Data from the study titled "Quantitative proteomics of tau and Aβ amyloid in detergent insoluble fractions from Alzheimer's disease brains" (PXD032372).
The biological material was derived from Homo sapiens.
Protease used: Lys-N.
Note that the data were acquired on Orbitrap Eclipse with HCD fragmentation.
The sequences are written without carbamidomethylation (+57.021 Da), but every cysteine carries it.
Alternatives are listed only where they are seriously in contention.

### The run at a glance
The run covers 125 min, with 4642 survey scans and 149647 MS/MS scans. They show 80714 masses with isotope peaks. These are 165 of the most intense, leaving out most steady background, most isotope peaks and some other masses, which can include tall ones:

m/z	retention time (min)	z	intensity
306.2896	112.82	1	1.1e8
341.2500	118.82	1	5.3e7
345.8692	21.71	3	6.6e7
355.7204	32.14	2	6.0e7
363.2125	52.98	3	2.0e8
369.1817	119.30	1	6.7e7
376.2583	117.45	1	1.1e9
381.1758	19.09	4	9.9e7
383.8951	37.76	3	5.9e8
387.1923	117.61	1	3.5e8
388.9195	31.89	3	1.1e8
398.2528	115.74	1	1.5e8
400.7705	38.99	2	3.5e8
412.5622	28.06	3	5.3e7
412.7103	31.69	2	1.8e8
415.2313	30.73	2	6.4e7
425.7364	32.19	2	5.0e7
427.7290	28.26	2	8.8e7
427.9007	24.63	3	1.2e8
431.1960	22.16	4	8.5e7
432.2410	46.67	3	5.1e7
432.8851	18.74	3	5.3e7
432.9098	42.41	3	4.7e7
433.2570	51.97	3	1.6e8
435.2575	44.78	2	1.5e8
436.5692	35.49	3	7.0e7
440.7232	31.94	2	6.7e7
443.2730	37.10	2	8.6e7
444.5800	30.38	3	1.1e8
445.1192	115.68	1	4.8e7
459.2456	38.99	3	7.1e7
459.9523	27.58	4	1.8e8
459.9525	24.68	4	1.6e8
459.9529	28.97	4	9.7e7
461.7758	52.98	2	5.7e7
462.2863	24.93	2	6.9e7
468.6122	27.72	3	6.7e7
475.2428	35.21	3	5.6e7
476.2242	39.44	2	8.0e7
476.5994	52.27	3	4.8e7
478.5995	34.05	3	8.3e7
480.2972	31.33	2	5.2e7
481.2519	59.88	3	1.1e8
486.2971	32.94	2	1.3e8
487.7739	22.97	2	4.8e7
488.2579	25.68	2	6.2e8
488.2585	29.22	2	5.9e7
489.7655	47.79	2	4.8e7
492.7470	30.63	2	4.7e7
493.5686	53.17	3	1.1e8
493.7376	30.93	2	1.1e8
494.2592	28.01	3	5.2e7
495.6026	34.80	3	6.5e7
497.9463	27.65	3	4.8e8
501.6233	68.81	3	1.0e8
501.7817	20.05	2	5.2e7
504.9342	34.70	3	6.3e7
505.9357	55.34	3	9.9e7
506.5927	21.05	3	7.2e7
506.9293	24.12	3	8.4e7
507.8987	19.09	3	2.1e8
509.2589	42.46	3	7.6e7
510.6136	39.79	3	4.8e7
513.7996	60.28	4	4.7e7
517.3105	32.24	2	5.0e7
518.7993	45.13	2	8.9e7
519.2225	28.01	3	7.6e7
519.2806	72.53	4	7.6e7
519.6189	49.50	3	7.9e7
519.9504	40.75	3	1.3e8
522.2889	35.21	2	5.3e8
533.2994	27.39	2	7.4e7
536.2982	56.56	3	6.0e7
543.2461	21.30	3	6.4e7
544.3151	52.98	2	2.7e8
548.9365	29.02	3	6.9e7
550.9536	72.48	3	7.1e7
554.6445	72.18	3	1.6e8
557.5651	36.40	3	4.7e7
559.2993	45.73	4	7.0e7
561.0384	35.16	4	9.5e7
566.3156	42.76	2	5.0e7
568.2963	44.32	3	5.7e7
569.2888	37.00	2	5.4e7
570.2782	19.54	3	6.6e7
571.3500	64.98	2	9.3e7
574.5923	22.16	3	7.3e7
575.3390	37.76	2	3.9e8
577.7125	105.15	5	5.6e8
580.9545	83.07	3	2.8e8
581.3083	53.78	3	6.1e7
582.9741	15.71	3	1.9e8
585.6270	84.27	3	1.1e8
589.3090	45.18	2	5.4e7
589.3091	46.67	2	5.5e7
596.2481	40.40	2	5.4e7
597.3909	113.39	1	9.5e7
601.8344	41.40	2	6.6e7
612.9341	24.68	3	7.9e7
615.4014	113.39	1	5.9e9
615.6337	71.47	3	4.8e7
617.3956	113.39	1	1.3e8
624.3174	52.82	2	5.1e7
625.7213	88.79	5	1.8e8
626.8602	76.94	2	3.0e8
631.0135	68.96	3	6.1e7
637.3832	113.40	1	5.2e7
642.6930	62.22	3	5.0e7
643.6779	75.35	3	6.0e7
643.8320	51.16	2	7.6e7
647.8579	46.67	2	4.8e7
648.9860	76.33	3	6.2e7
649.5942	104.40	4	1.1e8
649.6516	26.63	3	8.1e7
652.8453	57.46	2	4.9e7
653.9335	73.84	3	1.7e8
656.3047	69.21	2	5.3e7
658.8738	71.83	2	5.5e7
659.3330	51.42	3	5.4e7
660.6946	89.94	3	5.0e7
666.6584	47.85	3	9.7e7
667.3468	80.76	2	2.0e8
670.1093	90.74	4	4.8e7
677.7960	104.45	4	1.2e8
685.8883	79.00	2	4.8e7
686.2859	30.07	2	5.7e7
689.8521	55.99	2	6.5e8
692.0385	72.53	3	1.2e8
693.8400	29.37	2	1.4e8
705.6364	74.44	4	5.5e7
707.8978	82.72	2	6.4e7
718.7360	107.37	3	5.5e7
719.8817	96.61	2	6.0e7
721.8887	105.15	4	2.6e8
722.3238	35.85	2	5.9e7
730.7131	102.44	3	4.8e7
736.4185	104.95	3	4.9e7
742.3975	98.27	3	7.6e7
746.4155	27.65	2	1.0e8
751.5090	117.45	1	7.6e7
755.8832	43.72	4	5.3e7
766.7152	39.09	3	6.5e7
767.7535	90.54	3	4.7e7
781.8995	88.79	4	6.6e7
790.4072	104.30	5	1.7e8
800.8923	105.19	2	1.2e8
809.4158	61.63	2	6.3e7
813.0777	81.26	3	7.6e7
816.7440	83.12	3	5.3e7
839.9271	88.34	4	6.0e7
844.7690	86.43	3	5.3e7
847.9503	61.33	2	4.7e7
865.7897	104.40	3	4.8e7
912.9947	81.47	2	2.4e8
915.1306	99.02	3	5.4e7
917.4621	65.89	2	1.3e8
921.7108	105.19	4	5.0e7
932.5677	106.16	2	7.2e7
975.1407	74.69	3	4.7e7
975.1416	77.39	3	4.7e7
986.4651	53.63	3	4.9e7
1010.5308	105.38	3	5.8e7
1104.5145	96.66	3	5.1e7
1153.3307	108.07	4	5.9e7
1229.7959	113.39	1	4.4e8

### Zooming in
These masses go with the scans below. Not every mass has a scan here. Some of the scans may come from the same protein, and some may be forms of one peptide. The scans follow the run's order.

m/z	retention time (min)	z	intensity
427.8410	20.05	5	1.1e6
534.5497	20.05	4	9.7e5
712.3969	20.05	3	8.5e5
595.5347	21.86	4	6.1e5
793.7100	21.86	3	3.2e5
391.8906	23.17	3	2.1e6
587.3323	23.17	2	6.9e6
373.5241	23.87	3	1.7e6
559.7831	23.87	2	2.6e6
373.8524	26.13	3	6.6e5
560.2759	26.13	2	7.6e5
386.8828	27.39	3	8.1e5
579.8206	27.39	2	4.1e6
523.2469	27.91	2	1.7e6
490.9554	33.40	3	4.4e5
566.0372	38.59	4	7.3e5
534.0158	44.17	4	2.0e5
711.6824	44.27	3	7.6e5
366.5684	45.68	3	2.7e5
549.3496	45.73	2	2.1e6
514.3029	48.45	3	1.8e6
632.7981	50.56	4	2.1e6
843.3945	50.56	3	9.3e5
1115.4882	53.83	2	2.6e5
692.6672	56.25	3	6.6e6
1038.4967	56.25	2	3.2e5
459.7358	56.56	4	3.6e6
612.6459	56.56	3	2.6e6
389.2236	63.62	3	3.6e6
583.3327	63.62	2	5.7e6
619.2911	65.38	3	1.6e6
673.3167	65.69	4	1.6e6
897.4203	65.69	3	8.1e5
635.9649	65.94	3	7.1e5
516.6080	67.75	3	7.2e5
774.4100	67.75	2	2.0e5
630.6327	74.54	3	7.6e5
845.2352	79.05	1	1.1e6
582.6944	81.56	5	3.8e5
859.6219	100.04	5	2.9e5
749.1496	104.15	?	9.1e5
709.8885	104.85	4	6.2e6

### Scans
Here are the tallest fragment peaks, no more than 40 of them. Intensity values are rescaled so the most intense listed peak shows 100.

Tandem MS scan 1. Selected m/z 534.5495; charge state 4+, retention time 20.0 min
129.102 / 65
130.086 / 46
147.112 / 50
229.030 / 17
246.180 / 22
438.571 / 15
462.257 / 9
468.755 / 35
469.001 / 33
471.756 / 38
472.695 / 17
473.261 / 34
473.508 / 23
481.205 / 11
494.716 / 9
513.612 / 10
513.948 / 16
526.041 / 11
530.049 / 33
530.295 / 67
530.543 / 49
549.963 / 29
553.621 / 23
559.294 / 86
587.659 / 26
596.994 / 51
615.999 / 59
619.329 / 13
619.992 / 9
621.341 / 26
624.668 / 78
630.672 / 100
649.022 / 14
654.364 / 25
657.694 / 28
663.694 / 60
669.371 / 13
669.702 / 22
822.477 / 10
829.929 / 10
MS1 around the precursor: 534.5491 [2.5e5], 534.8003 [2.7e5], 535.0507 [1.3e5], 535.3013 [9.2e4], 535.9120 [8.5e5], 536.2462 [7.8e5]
Best candidate: KRAVSREDSQRPGAHLTVK - very likely, 90%
Protein: Heterogeneous nuclear ribonucleoprotein A1 (HNRNPA1, P09651) (or a close relative)
Assignments:
- b17(3+), 630.672
- b15(3+), 559.294
- prec-NH3(4+), 530.295
- y1-H2O, 129.102
- b18(3+), 663.694
- b16(3+), 596.994
- y1, 147.112
- prec-NH3(4+)+i, 530.543
- y1-NH3, 130.086
- b8(2+), 471.756
- prec-H2O(4+), 530.049
- y18(3+), 669.702
- y2, 246.180
- b14(3+)+i, 513.948
- b11(3+), 438.571
- b15-NH3(2+), 829.929
- b14(3+), 513.612
- y8, 822.477

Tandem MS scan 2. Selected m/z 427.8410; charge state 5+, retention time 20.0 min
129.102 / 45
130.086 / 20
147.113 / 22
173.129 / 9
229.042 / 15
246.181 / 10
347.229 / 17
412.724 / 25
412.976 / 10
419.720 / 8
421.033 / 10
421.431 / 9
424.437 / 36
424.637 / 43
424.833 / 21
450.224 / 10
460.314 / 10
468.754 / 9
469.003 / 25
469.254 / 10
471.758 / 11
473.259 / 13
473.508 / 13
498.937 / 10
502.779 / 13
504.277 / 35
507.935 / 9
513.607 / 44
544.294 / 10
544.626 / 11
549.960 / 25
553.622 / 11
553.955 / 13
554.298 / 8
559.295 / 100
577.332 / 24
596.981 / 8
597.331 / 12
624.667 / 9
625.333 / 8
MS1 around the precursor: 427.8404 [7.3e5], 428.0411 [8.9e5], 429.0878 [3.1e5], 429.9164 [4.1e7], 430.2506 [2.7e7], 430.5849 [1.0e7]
The same neutral mass as scan 1, in a different charge state and at about the same time. The peaks in common include that scan's b8(2+), b14(3+), b15(3+), y1 and y2.
Best candidate: KRAVSREDSQRPGAHLTVK - very likely, 90%
Protein: Heterogeneous nuclear ribonucleoprotein A1 (HNRNPA1, P09651) (or a close relative)
Assignments:
- b15(3+), 559.295
- y1-H2O, 129.102
- b14(3+), 513.607
- prec-NH3(5+)+i, 424.637
- prec-NH3(5+), 424.437
- y1, 147.113
- y1-NH3, 130.086
- y3, 347.229
- b8(2+), 471.758
- internal SQRP, 469.254
- y2, 246.181
- y4, 460.314

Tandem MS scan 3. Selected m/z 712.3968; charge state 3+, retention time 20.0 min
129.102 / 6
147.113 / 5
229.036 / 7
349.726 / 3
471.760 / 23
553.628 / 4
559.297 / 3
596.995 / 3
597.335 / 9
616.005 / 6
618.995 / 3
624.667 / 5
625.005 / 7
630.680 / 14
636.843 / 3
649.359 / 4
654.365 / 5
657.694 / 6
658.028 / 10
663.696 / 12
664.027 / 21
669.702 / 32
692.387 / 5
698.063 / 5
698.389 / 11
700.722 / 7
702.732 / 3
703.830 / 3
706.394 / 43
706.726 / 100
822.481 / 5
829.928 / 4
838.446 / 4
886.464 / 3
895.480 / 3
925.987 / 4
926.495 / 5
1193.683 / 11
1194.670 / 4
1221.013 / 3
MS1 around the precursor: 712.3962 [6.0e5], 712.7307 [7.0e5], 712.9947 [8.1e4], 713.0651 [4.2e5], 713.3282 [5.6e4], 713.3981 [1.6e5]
The same neutral mass as scan 1, in a different charge state and at about the same time. Shared peaks include that scan's b8(2+), y1, y8 and y18(3+).
Best candidate: KRAVSREDSQRPGAHLTVK - very likely, 90%
Protein: Heterogeneous nuclear ribonucleoprotein A1 (HNRNPA1, P09651) (or a close relative)
Assignments:
- prec-NH3(3+), 706.726
- prec-H2O(3+), 706.394
- y18(3+), 669.702
- b8(2+), 471.760
- y11, 1193.683
- y11(2+), 597.335
- y1-H2O, 129.102
- y1, 147.113
- y17(2+)+i, 926.495
- y8, 822.481
- b15-NH3(2+), 829.928
- b15(2+), 838.446
- y17(2+), 925.987
- b6(2+), 349.726
- b16-NH3(2+), 886.464

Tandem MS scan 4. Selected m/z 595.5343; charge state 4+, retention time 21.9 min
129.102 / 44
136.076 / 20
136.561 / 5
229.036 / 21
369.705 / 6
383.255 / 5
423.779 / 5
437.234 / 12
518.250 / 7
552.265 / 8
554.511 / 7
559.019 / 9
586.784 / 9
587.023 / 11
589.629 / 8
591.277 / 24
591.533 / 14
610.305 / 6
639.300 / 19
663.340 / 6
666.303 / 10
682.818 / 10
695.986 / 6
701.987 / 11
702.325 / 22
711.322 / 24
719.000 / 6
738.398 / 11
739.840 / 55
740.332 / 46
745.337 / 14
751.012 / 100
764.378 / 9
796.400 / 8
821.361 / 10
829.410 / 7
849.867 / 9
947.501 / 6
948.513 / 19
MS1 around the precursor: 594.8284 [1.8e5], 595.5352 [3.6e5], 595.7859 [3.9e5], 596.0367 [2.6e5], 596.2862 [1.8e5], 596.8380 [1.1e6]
Best candidate: KPRNQGGYGGSSSSSSYGSGRRF - very likely, 90%
Protein: Heterogeneous nuclear ribonucleoprotein A1 (HNRNPA1, P09651) (or a close relative)
Assignments:
- y22(3+), 751.012
- y15(2+), 739.840
- y14(2+), 711.322
- prec-NH3(4+), 591.277
- y14-H2O(2+), 702.325
- imm Y, 136.076
- y12(2+), 639.300
- prec-NH3(4+)+i, 591.533
- b7, 738.398
- y13(2+), 682.818
- y16(2+), 821.361
- b12-NH3(2+), 586.784
- y17(2+), 849.867
- y10(2+), 552.265
- b7(2+), 369.705
- internal PRNQGG, 610.305

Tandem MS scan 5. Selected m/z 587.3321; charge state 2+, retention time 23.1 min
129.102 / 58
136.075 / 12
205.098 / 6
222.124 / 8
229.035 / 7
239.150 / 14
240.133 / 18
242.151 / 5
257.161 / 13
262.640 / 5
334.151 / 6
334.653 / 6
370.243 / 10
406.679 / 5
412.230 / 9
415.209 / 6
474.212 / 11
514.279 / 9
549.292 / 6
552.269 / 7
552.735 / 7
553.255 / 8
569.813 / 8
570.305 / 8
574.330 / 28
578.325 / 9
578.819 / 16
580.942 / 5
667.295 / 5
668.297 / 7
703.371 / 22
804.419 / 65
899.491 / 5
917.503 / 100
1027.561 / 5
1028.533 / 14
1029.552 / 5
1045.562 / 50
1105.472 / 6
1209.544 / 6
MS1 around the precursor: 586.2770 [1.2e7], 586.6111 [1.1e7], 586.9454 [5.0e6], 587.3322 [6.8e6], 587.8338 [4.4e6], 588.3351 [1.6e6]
Best candidate: KQLTEGTRLQ - near certain, 99%
Protein: Myc box-dependent-interacting protein 1 (BIN1, O00499)
Assignments:
- y8, 917.503
- y7, 804.419
- y9, 1045.562
- y5, 574.330
- y6, 703.371
- b2-NH3, 240.133
- prec-NH3(2+), 578.819
- y9-NH3, 1028.533
- b2-H2O, 239.150
- b2, 257.161
- b3, 370.243
- prec-H2O(2+), 578.325
- y9-H2O(2+), 514.279
- y8-H2O, 899.491
- y2-H2O, 242.151

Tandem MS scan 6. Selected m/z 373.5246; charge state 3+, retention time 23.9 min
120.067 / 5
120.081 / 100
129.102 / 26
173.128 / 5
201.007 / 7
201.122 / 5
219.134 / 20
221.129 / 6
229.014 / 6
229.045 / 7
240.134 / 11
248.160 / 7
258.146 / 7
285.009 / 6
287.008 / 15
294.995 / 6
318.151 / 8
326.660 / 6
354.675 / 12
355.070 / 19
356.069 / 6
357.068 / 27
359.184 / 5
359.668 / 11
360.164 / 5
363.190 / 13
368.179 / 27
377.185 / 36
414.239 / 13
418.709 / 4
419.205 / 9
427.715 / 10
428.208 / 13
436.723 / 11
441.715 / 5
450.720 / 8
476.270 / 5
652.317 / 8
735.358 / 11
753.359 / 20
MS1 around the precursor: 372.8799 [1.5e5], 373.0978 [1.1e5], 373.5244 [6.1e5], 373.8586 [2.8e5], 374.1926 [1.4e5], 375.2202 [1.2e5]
Best candidate: KQHGSNTFTV - very likely, 90%
Protein: Myc box-dependent-interacting protein 1 (BIN1, O00499)
Assignments:
- b2-H2O(2+), 120.081
- b7(2+), 377.185
- b7-H2O(2+), 368.179
- y2, 219.134
- b7, 753.359
- b2-NH3, 240.134
- b7-H2O, 735.358
- b8(2+), 450.720
- b6, 652.317
- b6-NH3(2+), 318.151
- b6(2+), 326.660
- b8-H2O(2+), 441.715
- y2-H2O, 201.122

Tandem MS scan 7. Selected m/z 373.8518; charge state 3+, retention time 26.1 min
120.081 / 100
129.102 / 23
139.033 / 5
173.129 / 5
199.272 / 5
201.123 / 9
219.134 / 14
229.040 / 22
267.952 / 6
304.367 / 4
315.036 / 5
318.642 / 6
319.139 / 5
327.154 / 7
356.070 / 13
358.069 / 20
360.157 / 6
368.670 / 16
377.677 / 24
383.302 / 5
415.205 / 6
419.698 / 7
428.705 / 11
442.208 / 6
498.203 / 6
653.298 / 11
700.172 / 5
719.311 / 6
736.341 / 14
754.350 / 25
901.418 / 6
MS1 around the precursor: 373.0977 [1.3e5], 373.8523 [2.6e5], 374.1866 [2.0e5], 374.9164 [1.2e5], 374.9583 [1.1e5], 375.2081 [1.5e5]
Relative to scan 6, the neutral mass is about 0.98 Da heavier. Shared peaks include that scan's y2. Moved by the same mass, divided by the ion's charge: scan 6's b6 to 653.298, b6(2+) to 327.154, b7 to 754.350, b7(2+) to 377.677.
Best candidate: KQHGSN(+0.98)TFTV - toss-up, 60% / KQ(+0.98)HGSNTFTV - long shot, 15%
The peaks do not settle the modification site.
Protein: Myc box-dependent-interacting protein 1 (BIN1, O00499), if the peptide is right
Assignments, taking the likeliest candidate:
- b2-H2O(2+), 120.081
- b7, 754.350
- b7(2+), 377.677
- b7-H2O(2+), 368.670
- y2, 219.134
- b7-H2O, 736.341
- b6, 653.298
- y2-H2O, 201.123
- b6(2+), 327.154
- b8, 901.418
- b8-H2O(2+), 442.208
- b6-NH3(2+), 318.642

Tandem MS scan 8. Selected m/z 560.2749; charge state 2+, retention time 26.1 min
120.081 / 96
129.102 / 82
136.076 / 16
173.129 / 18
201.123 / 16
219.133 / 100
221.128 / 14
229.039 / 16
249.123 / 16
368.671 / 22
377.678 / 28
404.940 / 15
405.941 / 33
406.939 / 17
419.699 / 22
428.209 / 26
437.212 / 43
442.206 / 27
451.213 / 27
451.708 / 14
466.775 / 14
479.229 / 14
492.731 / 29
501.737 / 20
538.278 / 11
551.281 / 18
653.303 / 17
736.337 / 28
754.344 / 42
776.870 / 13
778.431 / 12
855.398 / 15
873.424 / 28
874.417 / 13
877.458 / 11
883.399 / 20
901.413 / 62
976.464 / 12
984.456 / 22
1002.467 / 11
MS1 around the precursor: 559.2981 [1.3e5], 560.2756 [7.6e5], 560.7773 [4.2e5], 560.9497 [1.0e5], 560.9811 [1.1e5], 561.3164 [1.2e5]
Against scan 6, the neutral mass is about 0.98 Da heavier. Shared peaks include scan 6's y2. Shifted by that mass, divided by the ion's charge: scan 6's b6 to 653.303, b7 to 754.344, b7(2+) to 377.678, b8(2+) to 451.213.
Best candidate: KQHGSN(+0.98)TFTV - very likely, 95%
Protein: Myc box-dependent-interacting protein 1 (BIN1, O00499)
Assignments:
- y2, 219.133
- imm F, 120.081
- b8, 901.413
- b7, 754.344
- b9-H2O(2+), 492.731
- a8, 873.424
- b7-H2O, 736.337
- b7(2+), 377.678
- b8-H2O(2+), 442.206
- b8(2+), 451.213
- b7-H2O(2+), 368.671
- b9-H2O, 984.456
- b9(2+), 501.737
- b6, 653.303
- y2-H2O, 201.123
- internal TF, 249.123
- internal TF-CO, 221.128
- b9, 1002.467
- b5, 538.278

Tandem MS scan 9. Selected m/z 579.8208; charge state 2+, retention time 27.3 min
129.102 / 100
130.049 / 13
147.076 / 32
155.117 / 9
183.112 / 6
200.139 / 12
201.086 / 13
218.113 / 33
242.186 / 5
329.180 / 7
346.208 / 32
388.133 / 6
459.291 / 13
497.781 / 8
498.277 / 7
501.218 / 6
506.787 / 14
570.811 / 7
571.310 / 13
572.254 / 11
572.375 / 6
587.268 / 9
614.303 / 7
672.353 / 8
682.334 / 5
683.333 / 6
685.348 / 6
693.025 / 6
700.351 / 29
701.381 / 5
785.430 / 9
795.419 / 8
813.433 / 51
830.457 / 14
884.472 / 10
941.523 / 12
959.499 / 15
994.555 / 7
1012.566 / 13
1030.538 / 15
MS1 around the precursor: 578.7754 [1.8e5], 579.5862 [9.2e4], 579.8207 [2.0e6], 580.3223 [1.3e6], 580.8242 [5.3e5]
Best candidate: KAEEELIKAQ - near certain, 99%
Protein: a variant or close relative of Myc box-dependent-interacting protein 1 (BIN1, O00499)
Assignments:
- b7, 813.433
- y2, 218.113
- y3, 346.208
- y1, 147.076
- b6, 700.351
- y9, 1030.538
- y8, 959.499
- y7, 830.457
- b9(2+), 506.787
- y4, 459.291
- y2-NH3, 201.086
- prec-NH3(2+), 571.310
- b9, 1012.566
- y1-NH3, 130.049
- b8, 941.523
- b2, 200.139
- b5, 587.268
- b7-H2O, 795.419
- b9-H2O(2+), 497.781
- a6, 672.353
- b3, 329.180
- prec-H2O(2+), 570.811
- b9-H2O, 994.555
- b9-NH3(2+), 498.277
- internal EEEL, 501.218
- internal EEE, 388.133
- b2-NH3, 183.112
- y5, 572.375
- internal IK, 242.186
- b6-H2O, 682.334

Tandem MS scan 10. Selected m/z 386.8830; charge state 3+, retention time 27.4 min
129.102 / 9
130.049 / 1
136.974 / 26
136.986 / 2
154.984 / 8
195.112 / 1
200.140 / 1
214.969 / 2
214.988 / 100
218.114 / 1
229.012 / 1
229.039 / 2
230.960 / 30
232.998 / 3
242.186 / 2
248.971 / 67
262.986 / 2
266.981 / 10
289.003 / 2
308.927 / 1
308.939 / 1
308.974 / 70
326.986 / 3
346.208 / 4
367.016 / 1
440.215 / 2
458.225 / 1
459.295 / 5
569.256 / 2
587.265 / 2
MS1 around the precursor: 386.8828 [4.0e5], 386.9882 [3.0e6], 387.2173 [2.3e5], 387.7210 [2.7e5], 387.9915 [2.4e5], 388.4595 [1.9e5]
Same neutral mass as scan 9, at another charge and at about the same time. The peaks in common include scan 9's b2, b5, y2, y3 and y4.
Best candidate: KAEEELIKAQ - very likely, 90%
Protein: a variant or close relative of Myc box-dependent-interacting protein 1 (BIN1, O00499)
Assignments:
- y4, 459.295
- y3, 346.208
- b5, 587.265
- b5-H2O, 569.256
- b4-H2O, 440.215
- y1-NH3, 130.049
- b4, 458.225
- y2, 218.114
- b2, 200.140

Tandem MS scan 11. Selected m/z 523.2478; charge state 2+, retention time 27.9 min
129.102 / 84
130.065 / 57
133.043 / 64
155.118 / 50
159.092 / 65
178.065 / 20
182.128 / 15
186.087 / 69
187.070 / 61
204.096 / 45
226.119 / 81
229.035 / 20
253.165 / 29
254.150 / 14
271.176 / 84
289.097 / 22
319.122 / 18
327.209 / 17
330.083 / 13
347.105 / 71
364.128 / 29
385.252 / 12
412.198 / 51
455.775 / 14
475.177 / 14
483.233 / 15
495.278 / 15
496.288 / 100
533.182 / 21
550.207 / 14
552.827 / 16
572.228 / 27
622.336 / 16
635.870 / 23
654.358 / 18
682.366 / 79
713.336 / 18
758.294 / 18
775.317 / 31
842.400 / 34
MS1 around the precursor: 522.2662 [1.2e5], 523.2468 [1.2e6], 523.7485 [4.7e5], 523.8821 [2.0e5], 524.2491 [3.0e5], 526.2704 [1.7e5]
Best candidate: KAAPQWCQG - near certain, 99%
Protein: Myc box-dependent-interacting protein 1 (BIN1, O00499)
Assignments:
- b5, 496.288
- b3, 271.176
- internal PQ, 226.119
- b6, 682.366
- y3-NH3, 347.105
- y2-H2O, 186.087
- imm W, 159.092
- imm C(cam), 133.043
- y2-NH3, 187.070
- internal PQW, 412.198
- y2, 204.096
- b7, 842.400
- y6, 775.317
- y3, 364.128
- b3-H2O, 253.165
- internal PQWC, 572.228
- internal CQ, 289.097
- y4-NH3, 533.182
- y6-NH3, 758.294
- internal APQW, 483.233
- b2-H2O, 182.128
- internal QWC, 475.177
- b3-NH3, 254.150
- y4, 550.207

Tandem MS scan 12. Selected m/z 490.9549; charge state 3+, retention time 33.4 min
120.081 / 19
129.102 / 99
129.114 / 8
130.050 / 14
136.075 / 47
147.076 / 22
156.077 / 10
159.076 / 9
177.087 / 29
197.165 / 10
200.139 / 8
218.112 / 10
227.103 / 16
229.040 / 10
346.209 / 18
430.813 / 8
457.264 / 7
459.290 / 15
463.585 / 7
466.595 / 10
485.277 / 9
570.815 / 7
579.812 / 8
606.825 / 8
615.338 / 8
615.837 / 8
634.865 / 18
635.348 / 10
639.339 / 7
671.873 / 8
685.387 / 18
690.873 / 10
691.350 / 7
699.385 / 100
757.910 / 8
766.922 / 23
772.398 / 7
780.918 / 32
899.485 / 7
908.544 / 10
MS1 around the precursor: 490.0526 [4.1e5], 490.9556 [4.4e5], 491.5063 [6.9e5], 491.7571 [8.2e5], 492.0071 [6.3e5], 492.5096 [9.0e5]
Relative to scan 10, the neutral mass is about 312.22 Da heavier. Recurring here: scan 10's y2, y3 and y4. Moved by the same mass: scan 10's b5 to 899.485 (b8 here).
Best candidate: KIAKAEEELIKAQ - near certain, 99%
Protein: a variant or close relative of Myc box-dependent-interacting protein 1 (BIN1, O00499)
Assignments:
- y1, 147.076
- y3, 346.209
- y4, 459.290
- y1-NH3, 130.050
- y2, 218.112
- prec-NH3(3+), 485.277
- y11(2+)+i, 615.837
- y12(2+), 671.873
- y11-NH3(2+), 606.825
- y10(2+), 579.812
- y11(2+), 615.338
- b8, 899.485
- y10-H2O(2+), 570.815

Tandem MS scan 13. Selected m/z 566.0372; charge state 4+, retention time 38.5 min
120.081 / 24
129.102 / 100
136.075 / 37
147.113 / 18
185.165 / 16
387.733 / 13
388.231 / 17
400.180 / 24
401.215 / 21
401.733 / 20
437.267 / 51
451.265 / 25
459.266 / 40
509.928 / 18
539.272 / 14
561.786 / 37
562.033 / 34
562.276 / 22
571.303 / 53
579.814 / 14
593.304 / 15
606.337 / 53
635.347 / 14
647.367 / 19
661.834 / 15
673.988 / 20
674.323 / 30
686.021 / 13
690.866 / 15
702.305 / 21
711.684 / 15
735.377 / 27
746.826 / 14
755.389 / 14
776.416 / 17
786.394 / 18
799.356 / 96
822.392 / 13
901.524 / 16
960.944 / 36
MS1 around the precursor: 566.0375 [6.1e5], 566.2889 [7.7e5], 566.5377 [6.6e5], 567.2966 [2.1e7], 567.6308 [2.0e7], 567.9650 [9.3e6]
Best candidate: KLVDYDSARHHYESLQTAK - near certain, 99%
Protein: Myc box-dependent-interacting protein 1 (BIN1, O00499)
Assignments:
- y1-H2O, 129.102
- imm Y, 136.075
- prec-NH3(4+), 561.786
- y16(2+), 960.944
- prec-NH3(4+)+i, 562.033
- y17(3+)+i, 674.323
- y17(3+), 673.988
- y6, 647.367
- y13(3+), 509.928
- y1, 147.113
- y7, 776.416
- b11(2+), 661.834
- y18(3+), 711.684
- b10(2+), 593.304
- y13-H2O(2+), 755.389

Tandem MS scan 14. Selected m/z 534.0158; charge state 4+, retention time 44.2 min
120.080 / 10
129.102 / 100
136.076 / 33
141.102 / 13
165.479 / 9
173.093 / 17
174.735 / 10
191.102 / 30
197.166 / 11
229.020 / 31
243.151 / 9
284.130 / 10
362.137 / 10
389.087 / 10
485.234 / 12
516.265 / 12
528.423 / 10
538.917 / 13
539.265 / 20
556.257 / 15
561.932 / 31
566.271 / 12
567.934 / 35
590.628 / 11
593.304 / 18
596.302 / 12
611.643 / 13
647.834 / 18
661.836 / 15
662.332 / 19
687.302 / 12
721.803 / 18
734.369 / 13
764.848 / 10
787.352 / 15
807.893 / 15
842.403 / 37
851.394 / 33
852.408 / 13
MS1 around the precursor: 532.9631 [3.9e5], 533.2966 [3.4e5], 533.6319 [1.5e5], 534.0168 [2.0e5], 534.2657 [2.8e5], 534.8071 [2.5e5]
Best candidate: KLVDYDSARHHYESLQTA - very likely, 90%
Protein: Myc box-dependent-interacting protein 1 (BIN1, O00499)
Assignments:
- b14-H2O(2+), 842.403
- b14(3+), 567.934
- imm Y, 136.076
- b14(2+), 851.394
- y2, 191.102
- b11(2+)+i, 662.332
- b10(2+), 593.304
- y2-H2O, 173.093
- b13(2+), 807.893
- b11(2+), 661.836
- b13(3+), 538.917
- b6, 734.369
- b9-NH3(2+), 516.265

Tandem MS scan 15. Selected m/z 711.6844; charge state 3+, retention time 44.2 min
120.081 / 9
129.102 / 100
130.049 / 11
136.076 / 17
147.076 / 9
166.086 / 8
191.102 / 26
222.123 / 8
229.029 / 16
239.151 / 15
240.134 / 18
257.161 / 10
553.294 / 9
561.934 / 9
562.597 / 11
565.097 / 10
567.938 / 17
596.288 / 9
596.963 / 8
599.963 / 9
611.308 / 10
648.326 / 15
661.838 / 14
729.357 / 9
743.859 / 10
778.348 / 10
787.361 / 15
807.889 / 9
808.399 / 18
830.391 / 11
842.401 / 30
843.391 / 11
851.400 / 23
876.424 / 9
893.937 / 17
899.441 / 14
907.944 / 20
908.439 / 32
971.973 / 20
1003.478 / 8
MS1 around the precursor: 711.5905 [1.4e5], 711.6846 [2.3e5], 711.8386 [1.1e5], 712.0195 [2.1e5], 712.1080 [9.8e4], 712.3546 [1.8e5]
The same neutral mass as scan 14, in a different charge state and at about the same time. Shared peaks include that scan's b11(2+), b13(2+), b14(2+) and y2.
Best candidate: KLVDYDSARHHYESLQTA - very likely, 90%
Protein: Myc box-dependent-interacting protein 1 (BIN1, O00499)
Assignments:
- b15(2+)+i, 908.439
- b14-H2O(2+), 842.401
- y2, 191.102
- b14(2+), 851.400
- b15(2+), 907.944
- b16(2+), 971.973
- imm Y, 136.076
- y6, 648.326
- b15-NH3(2+), 899.441
- b11(2+), 661.838
- y14-H2O(2+), 830.391
- b13(2+), 807.889

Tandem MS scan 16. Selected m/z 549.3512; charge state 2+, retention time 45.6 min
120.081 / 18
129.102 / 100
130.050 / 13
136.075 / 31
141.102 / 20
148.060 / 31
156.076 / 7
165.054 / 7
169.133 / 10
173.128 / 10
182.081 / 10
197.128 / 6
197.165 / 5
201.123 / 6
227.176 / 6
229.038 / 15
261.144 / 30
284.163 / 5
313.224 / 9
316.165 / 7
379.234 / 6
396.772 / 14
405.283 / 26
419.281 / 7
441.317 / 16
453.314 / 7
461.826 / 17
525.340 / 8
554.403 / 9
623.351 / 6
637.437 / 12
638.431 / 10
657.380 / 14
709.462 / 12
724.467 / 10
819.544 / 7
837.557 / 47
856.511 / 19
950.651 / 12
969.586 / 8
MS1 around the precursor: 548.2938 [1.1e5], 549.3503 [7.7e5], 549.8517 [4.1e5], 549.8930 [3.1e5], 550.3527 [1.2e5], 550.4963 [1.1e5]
Best candidate: KIAKPVSLLE - near certain, 99%
Protein: Myc box-dependent-interacting protein 1 (BIN1, O00499)
Assignments:
- b8, 837.557
- y1, 148.060
- y2, 261.144
- y8, 856.511
- b4, 441.317
- y6, 657.380
- y1-H2O, 130.050
- b6, 637.437
- b7, 724.467
- b3, 313.224
- y9, 969.586
- b8(2+), 419.281
- b8-H2O, 819.544

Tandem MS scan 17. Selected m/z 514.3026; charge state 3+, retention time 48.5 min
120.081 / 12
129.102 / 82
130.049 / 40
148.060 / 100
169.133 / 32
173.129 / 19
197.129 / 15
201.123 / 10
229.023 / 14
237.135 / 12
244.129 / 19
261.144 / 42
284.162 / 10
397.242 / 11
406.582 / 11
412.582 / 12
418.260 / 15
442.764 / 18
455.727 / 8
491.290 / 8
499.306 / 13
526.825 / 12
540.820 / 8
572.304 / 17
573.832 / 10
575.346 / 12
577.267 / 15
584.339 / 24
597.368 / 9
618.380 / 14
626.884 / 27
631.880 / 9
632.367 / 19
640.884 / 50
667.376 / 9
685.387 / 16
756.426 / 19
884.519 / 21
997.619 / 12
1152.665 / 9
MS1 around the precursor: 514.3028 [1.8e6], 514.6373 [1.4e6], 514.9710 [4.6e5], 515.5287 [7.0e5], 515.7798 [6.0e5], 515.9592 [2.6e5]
Against scan 16, the neutral mass is about 443.20 Da heavier. The peaks in common include scan 16's y1 and y2. Moved by the same mass, divided by the ion's charge: scan 16's b3 to 756.426 (b7 here), b4 to 884.519 (b8 here), b8(2+) to 640.884 (b12(2+) here).
Best candidate: KDEAKIAKPVSLLE - near certain, 99%
Protein: Myc box-dependent-interacting protein 1 (BIN1, O00499)
Assignments:
- y1, 148.060
- b12(2+), 640.884
- y2, 261.144
- y1-H2O, 130.049
- internal PV-CO, 169.133
- b11(2+), 584.339
- b8, 884.519
- internal SL-CO, 173.129
- b2, 244.129
- b12-NH3(2+), 632.367
- b7, 756.426
- b8(2+), 442.764
- b5, 572.304
- b6, 685.387
- internal PV, 197.129
- internal PVSL, 397.242
- internal PVS, 284.162
- internal SL, 201.123
- b12-H2O(2+), 631.880
- b6-H2O, 667.376
- b10(2+), 540.820
- b9(2+), 491.290

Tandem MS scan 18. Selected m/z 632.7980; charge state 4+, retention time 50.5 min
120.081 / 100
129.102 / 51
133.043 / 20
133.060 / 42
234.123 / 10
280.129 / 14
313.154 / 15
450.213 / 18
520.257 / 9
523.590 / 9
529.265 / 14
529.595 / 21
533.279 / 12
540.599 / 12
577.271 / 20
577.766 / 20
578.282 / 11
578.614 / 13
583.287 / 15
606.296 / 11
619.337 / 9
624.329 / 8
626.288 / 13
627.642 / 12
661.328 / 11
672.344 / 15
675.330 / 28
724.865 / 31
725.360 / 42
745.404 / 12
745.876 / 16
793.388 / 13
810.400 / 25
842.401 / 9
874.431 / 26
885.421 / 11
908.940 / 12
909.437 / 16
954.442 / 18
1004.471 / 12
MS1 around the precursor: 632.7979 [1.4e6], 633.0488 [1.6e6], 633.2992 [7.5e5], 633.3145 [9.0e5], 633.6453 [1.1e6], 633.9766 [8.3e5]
Best candidate: KLGKADETKDEQFEQCVQNFN - very likely, 90%
Protein: Myc box-dependent-interacting protein 1 (BIN1, O00499)
Assignments:
- imm F, 120.081
- y1, 133.060
- b15(2+), 874.431
- b14(2+), 810.400
- imm C(cam), 133.043
- b16(2+), 954.442
- b13(2+), 745.876
- b15(3+), 583.287
- b12(2+), 672.344
- y2, 280.129
- b14(3+), 540.599

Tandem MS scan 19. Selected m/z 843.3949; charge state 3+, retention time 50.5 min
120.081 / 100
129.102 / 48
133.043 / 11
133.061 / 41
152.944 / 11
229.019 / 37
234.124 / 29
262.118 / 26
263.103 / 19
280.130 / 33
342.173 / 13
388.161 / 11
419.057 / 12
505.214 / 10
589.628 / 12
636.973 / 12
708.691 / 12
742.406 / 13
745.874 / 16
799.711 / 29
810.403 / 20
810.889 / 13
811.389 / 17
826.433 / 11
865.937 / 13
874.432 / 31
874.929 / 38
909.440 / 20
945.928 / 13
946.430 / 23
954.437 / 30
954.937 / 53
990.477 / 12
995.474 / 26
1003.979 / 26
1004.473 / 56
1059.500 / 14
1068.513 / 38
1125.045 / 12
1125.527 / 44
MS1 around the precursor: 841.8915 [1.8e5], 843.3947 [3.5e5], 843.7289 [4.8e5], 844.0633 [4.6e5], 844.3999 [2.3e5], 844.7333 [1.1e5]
The same neutral mass as scan 18, at another charge and at about the same time. Shared peaks include scan 18's b13(2+), b14(2+), b15(2+), b16(2+), y1 and y2.
Best candidate: KLGKADETKDEQFEQCVQNFN - very likely, 90%
Protein: Myc box-dependent-interacting protein 1 (BIN1, O00499)
Assignments:
- imm F, 120.081
- b17(2+)+i, 1004.473
- b16(2+)+i, 954.937
- y1, 133.061
- b15(2+)+i, 874.929
- y2, 280.130
- b15(2+), 874.432
- b16(2+), 954.437
- y2-H2O, 262.118
- b17-NH3(2+), 995.474
- b17(2+), 1003.979
- b16-NH3(2+)+i, 946.430
- b14(2+), 810.403
- y2-NH3, 263.103
- b13(2+), 745.874
- b18-NH3(2+), 1059.500
- b7, 742.406
- b16-NH3(2+), 945.928
- b19(2+), 1125.045
- imm C(cam), 133.043
- b8-NH3, 826.433
- y4-NH3, 505.214

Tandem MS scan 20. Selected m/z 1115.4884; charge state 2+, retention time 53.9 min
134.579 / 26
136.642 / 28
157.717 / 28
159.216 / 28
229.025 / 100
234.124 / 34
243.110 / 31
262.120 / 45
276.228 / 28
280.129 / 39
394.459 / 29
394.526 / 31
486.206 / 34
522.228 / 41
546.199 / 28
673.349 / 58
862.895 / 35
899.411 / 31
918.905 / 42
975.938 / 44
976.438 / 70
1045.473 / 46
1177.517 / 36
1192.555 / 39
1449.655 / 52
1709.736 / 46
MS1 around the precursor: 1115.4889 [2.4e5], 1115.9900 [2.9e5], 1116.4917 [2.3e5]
Best candidate: KADETKDEQFEQCVQNFN - very likely, 90%
Protein: Myc box-dependent-interacting protein 1 (BIN1, O00499)
Assignments:
- b16(2+)+i, 976.438
- b6, 673.349
- b12, 1449.655
- b9, 1045.473
- y2-H2O, 262.120
- b16(2+), 975.938
- b15(2+), 918.905
- y4, 522.228
- b10, 1192.555
- y2, 280.129
- b8-H2O, 899.411

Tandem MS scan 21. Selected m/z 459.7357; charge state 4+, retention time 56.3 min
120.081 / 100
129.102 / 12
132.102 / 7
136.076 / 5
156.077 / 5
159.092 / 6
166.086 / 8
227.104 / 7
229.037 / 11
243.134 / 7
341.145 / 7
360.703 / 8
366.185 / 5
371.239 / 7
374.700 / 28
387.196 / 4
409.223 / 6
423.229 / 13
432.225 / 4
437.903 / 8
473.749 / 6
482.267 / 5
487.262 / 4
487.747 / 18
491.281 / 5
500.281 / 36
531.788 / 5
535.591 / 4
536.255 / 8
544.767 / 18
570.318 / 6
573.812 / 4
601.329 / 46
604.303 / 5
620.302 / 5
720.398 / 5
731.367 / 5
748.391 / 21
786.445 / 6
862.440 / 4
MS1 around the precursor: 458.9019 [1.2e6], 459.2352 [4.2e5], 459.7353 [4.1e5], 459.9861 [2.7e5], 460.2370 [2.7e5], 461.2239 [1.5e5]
Best candidate: KCRGVFPENFTERVP - near certain, 99%
Protein: Myc box-dependent-interacting protein 1 (BIN1, O00499)
Assignments:
- imm F, 120.081
- b5, 601.329
- y4, 500.281
- b6(2+), 374.700
- b6, 748.391
- b8(2+), 487.747
- b9(2+), 544.767
- b7(2+), 423.229
- b9-NH3(2+), 536.255
- y3, 371.239
- internal PE, 227.104
- internal PEN, 341.145
- a6, 720.398
- b6-NH3, 731.367
- y4-H2O, 482.267
- b6-NH3(2+), 366.185
- internal TER, 387.196
- y7, 862.440

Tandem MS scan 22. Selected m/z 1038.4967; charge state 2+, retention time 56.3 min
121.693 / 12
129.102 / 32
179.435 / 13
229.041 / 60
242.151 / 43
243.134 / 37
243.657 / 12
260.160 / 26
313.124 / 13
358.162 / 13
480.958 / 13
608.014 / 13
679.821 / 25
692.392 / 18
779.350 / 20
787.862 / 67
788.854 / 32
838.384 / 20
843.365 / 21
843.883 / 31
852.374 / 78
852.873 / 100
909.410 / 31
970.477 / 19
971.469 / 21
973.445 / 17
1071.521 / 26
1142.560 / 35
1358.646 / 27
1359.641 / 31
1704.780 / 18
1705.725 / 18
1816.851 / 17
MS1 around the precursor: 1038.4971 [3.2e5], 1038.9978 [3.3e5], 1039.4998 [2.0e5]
Best candidate: KVQAQHDYTATDTDELQL - very likely, 90%
Protein: Myc box-dependent-interacting protein 1 (BIN1, O00499)
Assignments:
- b15(2+)+i, 852.873
- b15(2+), 852.374
- b14(2+), 787.862
- y2-H2O, 242.151
- y2-NH3, 243.134
- b10, 1142.560
- b12+i, 1359.641
- b12, 1358.646
- y2, 260.160
- b9, 1071.521
- b12(2+), 679.821
- b15-H2O(2+), 843.365
- b14-NH3(2+), 779.350
- b8, 970.477
- b6, 692.392
- b16, 1816.851
- internal DEL, 358.162

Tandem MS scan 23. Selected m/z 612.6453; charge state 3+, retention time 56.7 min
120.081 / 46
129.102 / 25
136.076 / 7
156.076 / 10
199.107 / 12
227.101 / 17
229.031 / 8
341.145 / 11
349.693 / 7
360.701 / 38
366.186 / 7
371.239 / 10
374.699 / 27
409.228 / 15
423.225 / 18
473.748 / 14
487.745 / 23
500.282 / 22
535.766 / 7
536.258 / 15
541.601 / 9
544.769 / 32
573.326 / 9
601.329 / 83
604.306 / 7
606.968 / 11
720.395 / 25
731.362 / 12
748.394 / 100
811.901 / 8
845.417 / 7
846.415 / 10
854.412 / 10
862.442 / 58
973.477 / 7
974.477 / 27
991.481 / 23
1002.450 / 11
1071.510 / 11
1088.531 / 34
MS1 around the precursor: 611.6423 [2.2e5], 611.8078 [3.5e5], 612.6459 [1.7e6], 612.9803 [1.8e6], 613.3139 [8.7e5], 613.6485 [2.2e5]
Same neutral mass as scan 21, in a different charge state and at about the same time. The peaks in common include scan 21's b6, b6(2+), b7(2+), b8(2+), b9(2+), y3, y4 and y7.
Best candidate: KCRGVFPENFTERVP - near certain, 99%
Protein: Myc box-dependent-interacting protein 1 (BIN1, O00499)
Assignments:
- b6, 748.394
- b5, 601.329
- y7, 862.442
- imm F, 120.081
- b9, 1088.531
- b9(2+), 544.769
- b8, 974.477
- b6(2+), 374.699
- a6, 720.395
- y8, 991.481
- b8(2+), 487.745
- y4, 500.282
- b7(2+), 423.225
- internal PE, 227.101
- b9-NH3(2+), 536.258
- b6-NH3, 731.362
- internal PE-CO, 199.107
- prec-NH3(3+), 606.968
- internal PEN, 341.145
- b9-NH3, 1071.510
- y14(2+), 854.412
- y3, 371.239
- a5, 573.326
- y7-NH3, 845.417
- y8-H2O, 973.477
- b6-NH3(2+), 366.186
- b9-H2O(2+), 535.766

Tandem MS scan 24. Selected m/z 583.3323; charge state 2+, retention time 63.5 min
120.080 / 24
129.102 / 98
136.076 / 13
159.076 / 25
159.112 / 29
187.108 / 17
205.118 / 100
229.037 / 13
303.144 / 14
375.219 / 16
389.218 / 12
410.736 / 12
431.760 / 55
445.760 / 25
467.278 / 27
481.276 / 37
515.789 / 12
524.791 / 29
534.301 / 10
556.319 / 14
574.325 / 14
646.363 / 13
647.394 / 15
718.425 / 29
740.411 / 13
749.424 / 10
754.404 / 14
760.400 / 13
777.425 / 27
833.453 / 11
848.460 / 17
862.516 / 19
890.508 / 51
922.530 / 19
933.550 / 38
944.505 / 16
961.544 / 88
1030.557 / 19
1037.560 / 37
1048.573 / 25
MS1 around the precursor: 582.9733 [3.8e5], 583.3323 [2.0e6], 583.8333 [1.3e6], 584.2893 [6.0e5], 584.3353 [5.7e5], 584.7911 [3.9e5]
Best candidate: KDLRTYLASV - near certain, 99%
Protein: Myc box-dependent-interacting protein 1 (BIN1, O00499)
Assignments:
- y2, 205.118
- b8, 961.544
- b7, 890.508
- a8, 933.550
- b8(2+), 481.276
- y9, 1037.560
- b9(2+), 524.791
- b6, 777.425
- internal AS, 159.076
- b7(2+), 445.760
- b9, 1048.573
- b9-H2O, 1030.557
- a7, 862.516
- y8, 922.530
- y2-H2O, 187.108
- prec-H2O(2+), 574.325
- b6-NH3, 760.400
- imm Y, 136.076
- b9-H2O(2+), 515.789
- b6(2+), 389.218
- internal LRTY, 534.301
- a6, 749.424

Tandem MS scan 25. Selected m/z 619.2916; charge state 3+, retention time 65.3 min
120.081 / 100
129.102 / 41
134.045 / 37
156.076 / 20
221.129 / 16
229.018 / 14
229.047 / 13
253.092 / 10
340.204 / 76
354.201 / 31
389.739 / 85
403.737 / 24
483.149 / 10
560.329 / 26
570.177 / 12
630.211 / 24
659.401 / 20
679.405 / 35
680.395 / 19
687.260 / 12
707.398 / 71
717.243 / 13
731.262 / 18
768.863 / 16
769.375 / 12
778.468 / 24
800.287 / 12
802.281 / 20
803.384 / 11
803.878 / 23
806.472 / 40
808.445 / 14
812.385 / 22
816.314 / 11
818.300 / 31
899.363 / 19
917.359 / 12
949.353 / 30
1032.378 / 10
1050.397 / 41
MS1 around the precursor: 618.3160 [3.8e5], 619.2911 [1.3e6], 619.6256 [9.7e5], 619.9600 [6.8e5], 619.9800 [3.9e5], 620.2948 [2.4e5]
Best candidate: KRGFAFVTFDDHDSVD - near certain, 99%
Protein: Heterogeneous nuclear ribonucleoprotein A1 (HNRNPA1, P09651) (or a close relative)
Assignments:
- imm F, 120.081
- b6, 707.398
- y9, 1050.397
- b7, 806.472
- y1, 134.045
- a6, 679.405
- b6(2+), 354.201
- y8, 949.353
- b5, 560.329
- b7(2+), 403.737
- a7, 778.468
- b14(2+), 812.385
- y7, 802.281
- b13(2+), 768.863
- y6, 687.260
- b14-H2O(2+), 803.384
- internal DDHD, 483.149
- internal DH, 253.092
- y9-H2O, 1032.378

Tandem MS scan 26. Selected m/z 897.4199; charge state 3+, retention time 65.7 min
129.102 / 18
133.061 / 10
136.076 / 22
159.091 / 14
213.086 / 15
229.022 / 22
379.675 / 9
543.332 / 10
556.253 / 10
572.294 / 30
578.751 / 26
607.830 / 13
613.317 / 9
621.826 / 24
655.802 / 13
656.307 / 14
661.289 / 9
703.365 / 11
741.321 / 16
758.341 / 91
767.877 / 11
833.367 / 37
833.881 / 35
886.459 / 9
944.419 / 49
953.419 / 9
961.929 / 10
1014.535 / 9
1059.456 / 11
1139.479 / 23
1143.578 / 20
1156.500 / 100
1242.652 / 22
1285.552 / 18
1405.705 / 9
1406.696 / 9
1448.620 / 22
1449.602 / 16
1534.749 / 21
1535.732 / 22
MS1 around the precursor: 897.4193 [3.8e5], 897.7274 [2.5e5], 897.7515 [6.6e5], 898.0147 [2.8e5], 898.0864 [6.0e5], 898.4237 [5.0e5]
Best candidate: KKLNECLQEVYEPDWPGRDEAN - near certain, 99%
Protein: Myc box-dependent-interacting protein 1 (BIN1, O00499)
Assignments:
- y10, 1156.500
- y7, 758.341
- y8, 944.419
- b9(2+), 572.294
- y10(2+), 578.751
- b10(2+), 621.826
- y10-NH3, 1139.479
- b10, 1242.652
- y12, 1448.620
- imm Y, 136.076
- b12, 1534.749
- b9, 1143.578
- b2(2+), 129.102
- y11, 1285.552
- y7-NH3, 741.321
- internal PD, 213.086
- imm W, 159.091
- y9, 1059.456
- b11(2+), 703.365
- b12(2+), 767.877
- y1, 133.061
- b8, 1014.535
- y6, 661.289
- y7(2+), 379.675
- b11, 1405.705
- b10-NH3(2+), 613.317

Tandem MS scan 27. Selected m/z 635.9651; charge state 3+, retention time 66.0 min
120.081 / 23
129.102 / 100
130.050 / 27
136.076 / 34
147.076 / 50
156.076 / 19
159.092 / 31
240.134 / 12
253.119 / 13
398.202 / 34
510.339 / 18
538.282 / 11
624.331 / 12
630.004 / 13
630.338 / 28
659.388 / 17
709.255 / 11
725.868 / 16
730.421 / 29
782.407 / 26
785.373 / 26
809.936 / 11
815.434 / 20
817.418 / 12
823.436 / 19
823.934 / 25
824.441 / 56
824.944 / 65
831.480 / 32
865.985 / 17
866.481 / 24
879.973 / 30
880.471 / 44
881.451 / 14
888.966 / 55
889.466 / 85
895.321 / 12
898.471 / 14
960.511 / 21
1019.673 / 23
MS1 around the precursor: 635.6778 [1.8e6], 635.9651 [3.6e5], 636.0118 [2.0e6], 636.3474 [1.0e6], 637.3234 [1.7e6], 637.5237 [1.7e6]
Best candidate: KIAENNDLLWM(+15.99)DYHQ - very likely, 90%
Protein: Myc box-dependent-interacting protein 1 (BIN1, O00499)
Assignments:
- y1, 147.076
- imm Y, 136.076
- imm W, 159.092
- y1-NH3, 130.050
- b7, 785.373
- b8, 898.471
- b8-NH3, 881.451
- y5, 709.255

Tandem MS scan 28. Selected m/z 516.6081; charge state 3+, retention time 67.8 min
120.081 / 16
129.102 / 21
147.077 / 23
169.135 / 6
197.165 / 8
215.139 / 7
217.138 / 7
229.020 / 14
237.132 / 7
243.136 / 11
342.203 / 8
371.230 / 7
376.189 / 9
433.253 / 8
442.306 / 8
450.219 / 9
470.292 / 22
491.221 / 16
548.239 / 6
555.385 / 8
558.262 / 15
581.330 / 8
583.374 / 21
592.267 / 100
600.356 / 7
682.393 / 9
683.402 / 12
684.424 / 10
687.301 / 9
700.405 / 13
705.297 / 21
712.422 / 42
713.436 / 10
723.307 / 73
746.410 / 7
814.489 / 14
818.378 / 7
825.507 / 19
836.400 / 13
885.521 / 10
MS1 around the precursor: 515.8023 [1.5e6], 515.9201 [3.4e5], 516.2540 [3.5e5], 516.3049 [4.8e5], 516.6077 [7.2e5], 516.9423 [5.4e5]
Best candidate: KIEVIEIMTDRGSG - near certain, 99%
Protein: Heterogeneous nuclear ribonucleoprotein A1 (HNRNPA1, P09651) (or a close relative)
Assignments:
- y6, 592.267
- y7, 723.307
- b6, 712.422
- b4, 470.292
- b5, 583.374
- y7-H2O, 705.297
- b7, 825.507
- y5, 491.221
- y8, 836.400
- a6, 684.424
- y4, 376.189
- internal IEV, 342.203
- a5, 555.385
- b3, 371.230
- y8-H2O, 818.378

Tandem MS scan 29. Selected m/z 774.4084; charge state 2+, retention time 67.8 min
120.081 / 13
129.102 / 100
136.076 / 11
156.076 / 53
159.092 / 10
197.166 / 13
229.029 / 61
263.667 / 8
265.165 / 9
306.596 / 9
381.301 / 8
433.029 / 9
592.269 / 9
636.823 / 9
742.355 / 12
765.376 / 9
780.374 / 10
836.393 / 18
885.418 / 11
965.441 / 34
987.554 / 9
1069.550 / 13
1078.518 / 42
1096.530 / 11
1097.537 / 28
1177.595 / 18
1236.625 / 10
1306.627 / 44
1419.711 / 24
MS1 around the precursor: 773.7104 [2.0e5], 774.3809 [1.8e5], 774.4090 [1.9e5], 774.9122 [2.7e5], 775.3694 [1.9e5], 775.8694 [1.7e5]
Best candidate: KIEVIEIMTDRGSG - near certain, 99%
Protein: Heterogeneous nuclear ribonucleoprotein A1 (HNRNPA1, P09651) (or a close relative)
Assignments:
- y12, 1306.627
- y10, 1078.518
- y9, 965.441
- y13, 1419.711
- y11, 1177.595
- y8, 836.393
- y6, 592.269

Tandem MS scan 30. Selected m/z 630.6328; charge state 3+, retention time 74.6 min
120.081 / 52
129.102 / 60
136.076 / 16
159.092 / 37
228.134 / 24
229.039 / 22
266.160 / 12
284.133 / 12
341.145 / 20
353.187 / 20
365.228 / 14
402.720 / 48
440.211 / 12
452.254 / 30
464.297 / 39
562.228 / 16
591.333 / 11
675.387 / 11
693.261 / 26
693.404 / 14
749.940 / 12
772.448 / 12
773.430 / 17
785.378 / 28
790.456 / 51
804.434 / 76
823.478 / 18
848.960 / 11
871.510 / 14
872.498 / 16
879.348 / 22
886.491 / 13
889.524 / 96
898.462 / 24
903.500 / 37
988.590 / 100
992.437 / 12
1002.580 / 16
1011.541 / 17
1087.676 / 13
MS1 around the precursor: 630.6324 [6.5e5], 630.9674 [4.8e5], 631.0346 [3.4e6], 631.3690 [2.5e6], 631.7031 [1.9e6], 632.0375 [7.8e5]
Relative to scan 27, the neutral mass is about 16.00 Da lighter. Shared peaks include scan 27's b7 and b8. Shifted by that mass: that scan's y5 to 693.261.
Best candidate: KIAENNDLLWMDYHQ - very likely, 90%
Protein: Myc box-dependent-interacting protein 1 (BIN1, O00499)
Assignments:
- imm W, 159.092
- b7, 785.378
- y5, 693.261
- b8, 898.462
- y6, 879.348
- b9, 1011.541
- y4, 562.228
- imm Y, 136.076
- y2, 284.133
- y7, 992.437
Probable co-eluting peptide: KHVVPNEVVVQRLFQV, charge 3, m/z 631.03; its peaks: b2 266.160, b3 365.228, b4 464.297, y6 790.456, b7 804.434, y7 889.524, b8 903.500, y8 988.590

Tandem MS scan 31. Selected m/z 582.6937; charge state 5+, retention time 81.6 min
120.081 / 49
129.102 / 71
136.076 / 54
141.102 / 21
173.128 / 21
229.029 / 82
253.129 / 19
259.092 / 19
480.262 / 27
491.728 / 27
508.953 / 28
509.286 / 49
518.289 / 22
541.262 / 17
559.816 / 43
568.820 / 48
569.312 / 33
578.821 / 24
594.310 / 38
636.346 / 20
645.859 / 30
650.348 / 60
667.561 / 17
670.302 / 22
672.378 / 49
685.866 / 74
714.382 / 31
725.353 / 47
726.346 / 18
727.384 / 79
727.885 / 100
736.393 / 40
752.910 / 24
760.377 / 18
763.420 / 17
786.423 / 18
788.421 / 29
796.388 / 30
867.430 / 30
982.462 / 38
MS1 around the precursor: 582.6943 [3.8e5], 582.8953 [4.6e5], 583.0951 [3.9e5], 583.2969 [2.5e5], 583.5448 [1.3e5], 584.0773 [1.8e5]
Best candidate: KRSRGFGFVTYATVEEVDAAMNARPH - near certain, 99%
Protein: Heterogeneous nuclear ribonucleoprotein A1 (HNRNPA1, P09651) (or a close relative)
Assignments:
- b13-NH3(2+), 727.885
- b13-H2O(2+), 727.384
- b12(2+), 685.866
- b11(2+), 650.348
- imm Y, 136.076
- imm F, 120.081
- b9-H2O(2+), 509.286
- b10(2+), 568.820
- y6, 725.353
- b10-H2O(2+), 559.816
- b13(2+), 736.393
- y5, 594.310
- y9, 982.462
- y7, 796.388
- y8, 867.430
- y4, 480.262
- y9(2+), 491.728
- b9(2+), 518.289
- y12(2+), 670.302
- y2, 253.129
- internal EE, 259.092
- y10(2+), 541.262

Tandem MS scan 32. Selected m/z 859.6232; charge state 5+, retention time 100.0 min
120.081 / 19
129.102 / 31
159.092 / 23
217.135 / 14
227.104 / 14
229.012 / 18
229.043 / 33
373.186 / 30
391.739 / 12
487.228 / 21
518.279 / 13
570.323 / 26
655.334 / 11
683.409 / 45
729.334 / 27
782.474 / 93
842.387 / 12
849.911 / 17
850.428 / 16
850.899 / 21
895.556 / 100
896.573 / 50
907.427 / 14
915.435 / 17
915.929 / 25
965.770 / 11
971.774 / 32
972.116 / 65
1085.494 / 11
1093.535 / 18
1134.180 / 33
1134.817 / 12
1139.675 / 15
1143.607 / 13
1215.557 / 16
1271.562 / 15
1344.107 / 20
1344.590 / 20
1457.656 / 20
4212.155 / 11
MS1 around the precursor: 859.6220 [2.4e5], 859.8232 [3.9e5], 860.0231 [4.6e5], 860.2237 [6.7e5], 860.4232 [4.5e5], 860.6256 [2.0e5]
Best candidate: KAGDVVLVIPFQNPEEQDEGWLMGVKESDWNQHKELE - very likely, 90%
Protein: Myc box-dependent-interacting protein 1 (BIN1, O00499)
Assignments:
- b9, 895.556
- b8, 782.474
- y24(3+)+i, 972.116
- b7, 683.409
- y24(3+), 971.774
- internal PFQ, 373.186
- b6, 570.323
- y15(2+)+i, 915.929
- imm W, 159.092
- internal PFQN, 487.228
- y22(2+), 1344.107
- b3-H2O(2+), 120.081
- y18(2+), 1093.535
- y14(2+), 849.911
- y15(2+), 915.435
- y20(2+), 1215.557
- b11, 1139.675
- internal PE, 227.104
- y4, 518.279
- b8(2+), 391.739
- y5, 655.334

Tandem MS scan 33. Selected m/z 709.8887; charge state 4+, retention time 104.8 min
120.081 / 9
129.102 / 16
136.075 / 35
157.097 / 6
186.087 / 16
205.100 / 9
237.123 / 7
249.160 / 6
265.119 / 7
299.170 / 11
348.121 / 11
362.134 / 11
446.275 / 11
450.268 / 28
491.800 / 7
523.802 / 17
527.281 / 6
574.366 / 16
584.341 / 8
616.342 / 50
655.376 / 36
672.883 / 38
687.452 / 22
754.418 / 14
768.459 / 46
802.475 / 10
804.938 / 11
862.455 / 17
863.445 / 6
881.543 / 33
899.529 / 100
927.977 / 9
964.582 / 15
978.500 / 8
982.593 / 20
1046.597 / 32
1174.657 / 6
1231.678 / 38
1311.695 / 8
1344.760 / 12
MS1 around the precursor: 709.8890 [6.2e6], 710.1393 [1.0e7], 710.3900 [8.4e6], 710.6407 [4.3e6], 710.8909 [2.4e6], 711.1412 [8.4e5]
Best candidate: KLVDQALLTMDTYLGQFPDIKSRIA - near certain, 99%
Protein: Myc box-dependent-interacting protein 1 (BIN1, O00499)
Assignments:
- y8, 899.529
- y11(2+), 616.342
- b7, 768.459
- y11, 1231.678
- y12(2+), 672.883
- b6, 655.376
- imm Y, 136.075
- b8, 881.543
- y9, 1046.597
- y8(2+), 450.268
- y6, 687.452
- b9, 982.593
- y9(2+), 523.802
- y15(2+), 862.455
- internal GQ, 186.087
- y5, 574.366
- b9-H2O, 964.582
- y13(2+), 754.418
- y12, 1344.760
- y14(2+), 804.938
- y4, 446.275
- internal TMD, 348.121
- internal LGQ, 299.170
- y7, 802.475
- imm F, 120.081
- y16(2+), 927.977
- y17(2+), 978.500
- b12-H2O, 1311.695
- b5, 584.341
- internal TY-CO, 237.123
- b9(2+), 491.800
- internal TY, 265.119
- y10, 1174.657

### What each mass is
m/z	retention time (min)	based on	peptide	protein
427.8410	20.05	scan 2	KRAVSREDSQRPGAHLTVK	HNRNPA1 (or a close relative)
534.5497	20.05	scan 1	KRAVSREDSQRPGAHLTVK	HNRNPA1 (or a close relative)
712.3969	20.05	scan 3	KRAVSREDSQRPGAHLTVK	HNRNPA1 (or a close relative)
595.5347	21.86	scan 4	KPRNQGGYGGSSSSSSYGSGRRF	HNRNPA1 (or a close relative)
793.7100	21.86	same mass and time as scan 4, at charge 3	KPRNQGGYGGSSSSSSYGSGRRF	HNRNPA1 (or a close relative)
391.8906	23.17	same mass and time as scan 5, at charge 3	KQLTEGTRLQ	BIN1
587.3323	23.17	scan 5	KQLTEGTRLQ	BIN1
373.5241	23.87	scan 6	KQHGSNTFTV	BIN1
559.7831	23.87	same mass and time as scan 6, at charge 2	KQHGSNTFTV	BIN1
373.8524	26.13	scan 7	KQHGSN(+0.98)TFTV (uncertain)	BIN1, if the peptide is right
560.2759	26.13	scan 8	KQHGSN(+0.98)TFTV	BIN1
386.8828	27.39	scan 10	KAEEELIKAQ	a variant or close relative of BIN1
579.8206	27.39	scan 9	KAEEELIKAQ	a variant or close relative of BIN1
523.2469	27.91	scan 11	KAAPQWCQG	BIN1
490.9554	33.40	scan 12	KIAKAEEELIKAQ	a variant or close relative of BIN1
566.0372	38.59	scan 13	KLVDYDSARHHYESLQTAK	BIN1
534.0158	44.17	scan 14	KLVDYDSARHHYESLQTA	BIN1
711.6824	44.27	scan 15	KLVDYDSARHHYESLQTA	BIN1
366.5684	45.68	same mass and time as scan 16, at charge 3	KIAKPVSLLE	BIN1
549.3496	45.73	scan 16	KIAKPVSLLE	BIN1
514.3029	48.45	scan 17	KDEAKIAKPVSLLE	BIN1
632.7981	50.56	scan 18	KLGKADETKDEQFEQCVQNFN	BIN1
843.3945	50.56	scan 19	KLGKADETKDEQFEQCVQNFN	BIN1
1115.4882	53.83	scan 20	KADETKDEQFEQCVQNFN	BIN1
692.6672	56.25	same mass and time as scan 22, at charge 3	KVQAQHDYTATDTDELQL	BIN1
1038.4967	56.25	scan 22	KVQAQHDYTATDTDELQL	BIN1
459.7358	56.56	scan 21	KCRGVFPENFTERVP	BIN1
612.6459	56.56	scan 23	KCRGVFPENFTERVP	BIN1
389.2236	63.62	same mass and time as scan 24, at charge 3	KDLRTYLASV	BIN1
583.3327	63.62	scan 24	KDLRTYLASV	BIN1
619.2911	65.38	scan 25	KRGFAFVTFDDHDSVD	HNRNPA1 (or a close relative)
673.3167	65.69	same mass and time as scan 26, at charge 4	KKLNECLQEVYEPDWPGRDEAN	BIN1
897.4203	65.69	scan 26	KKLNECLQEVYEPDWPGRDEAN	BIN1
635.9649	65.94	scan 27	KIAENNDLLWM(+15.99)DYHQ	BIN1
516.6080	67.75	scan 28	KIEVIEIMTDRGSG	HNRNPA1 (or a close relative)
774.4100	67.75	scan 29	KIEVIEIMTDRGSG	HNRNPA1 (or a close relative)
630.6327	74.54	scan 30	KIAENNDLLWMDYHQ	BIN1
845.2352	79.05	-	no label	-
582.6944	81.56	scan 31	KRSRGFGFVTYATVEEVDAAMNARPH	HNRNPA1 (or a close relative)
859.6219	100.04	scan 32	KAGDVVLVIPFQNPEEQDEGWLMGVKESDWNQHKELE	BIN1
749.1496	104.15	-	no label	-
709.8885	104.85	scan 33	KLVDQALLTMDTYLGQFPDIKSRIA	BIN1

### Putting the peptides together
- Scans 1, 2, 3, 4, 25, 28, 29 and 31: 5 peptides of Heterogeneous nuclear ribonucleoprotein A1 (HNRNPA1, P09651). These scans cover residues 52-77, 87-105, 130-143, 145-160 and 350-372 of its 372 residues. Each could also come from a close relative.
- Scans 5, 6, 8, 9, 10, 11, 12, 13, 14, 15, 16, 17, 18, 19, 20, 21, 22, 23, 24, 26, 27, 30, 32 and 33: 18 peptides of Myc box-dependent-interacting protein 1 (BIN1, O00499) or of its close relatives. Scan 7 may belong here too.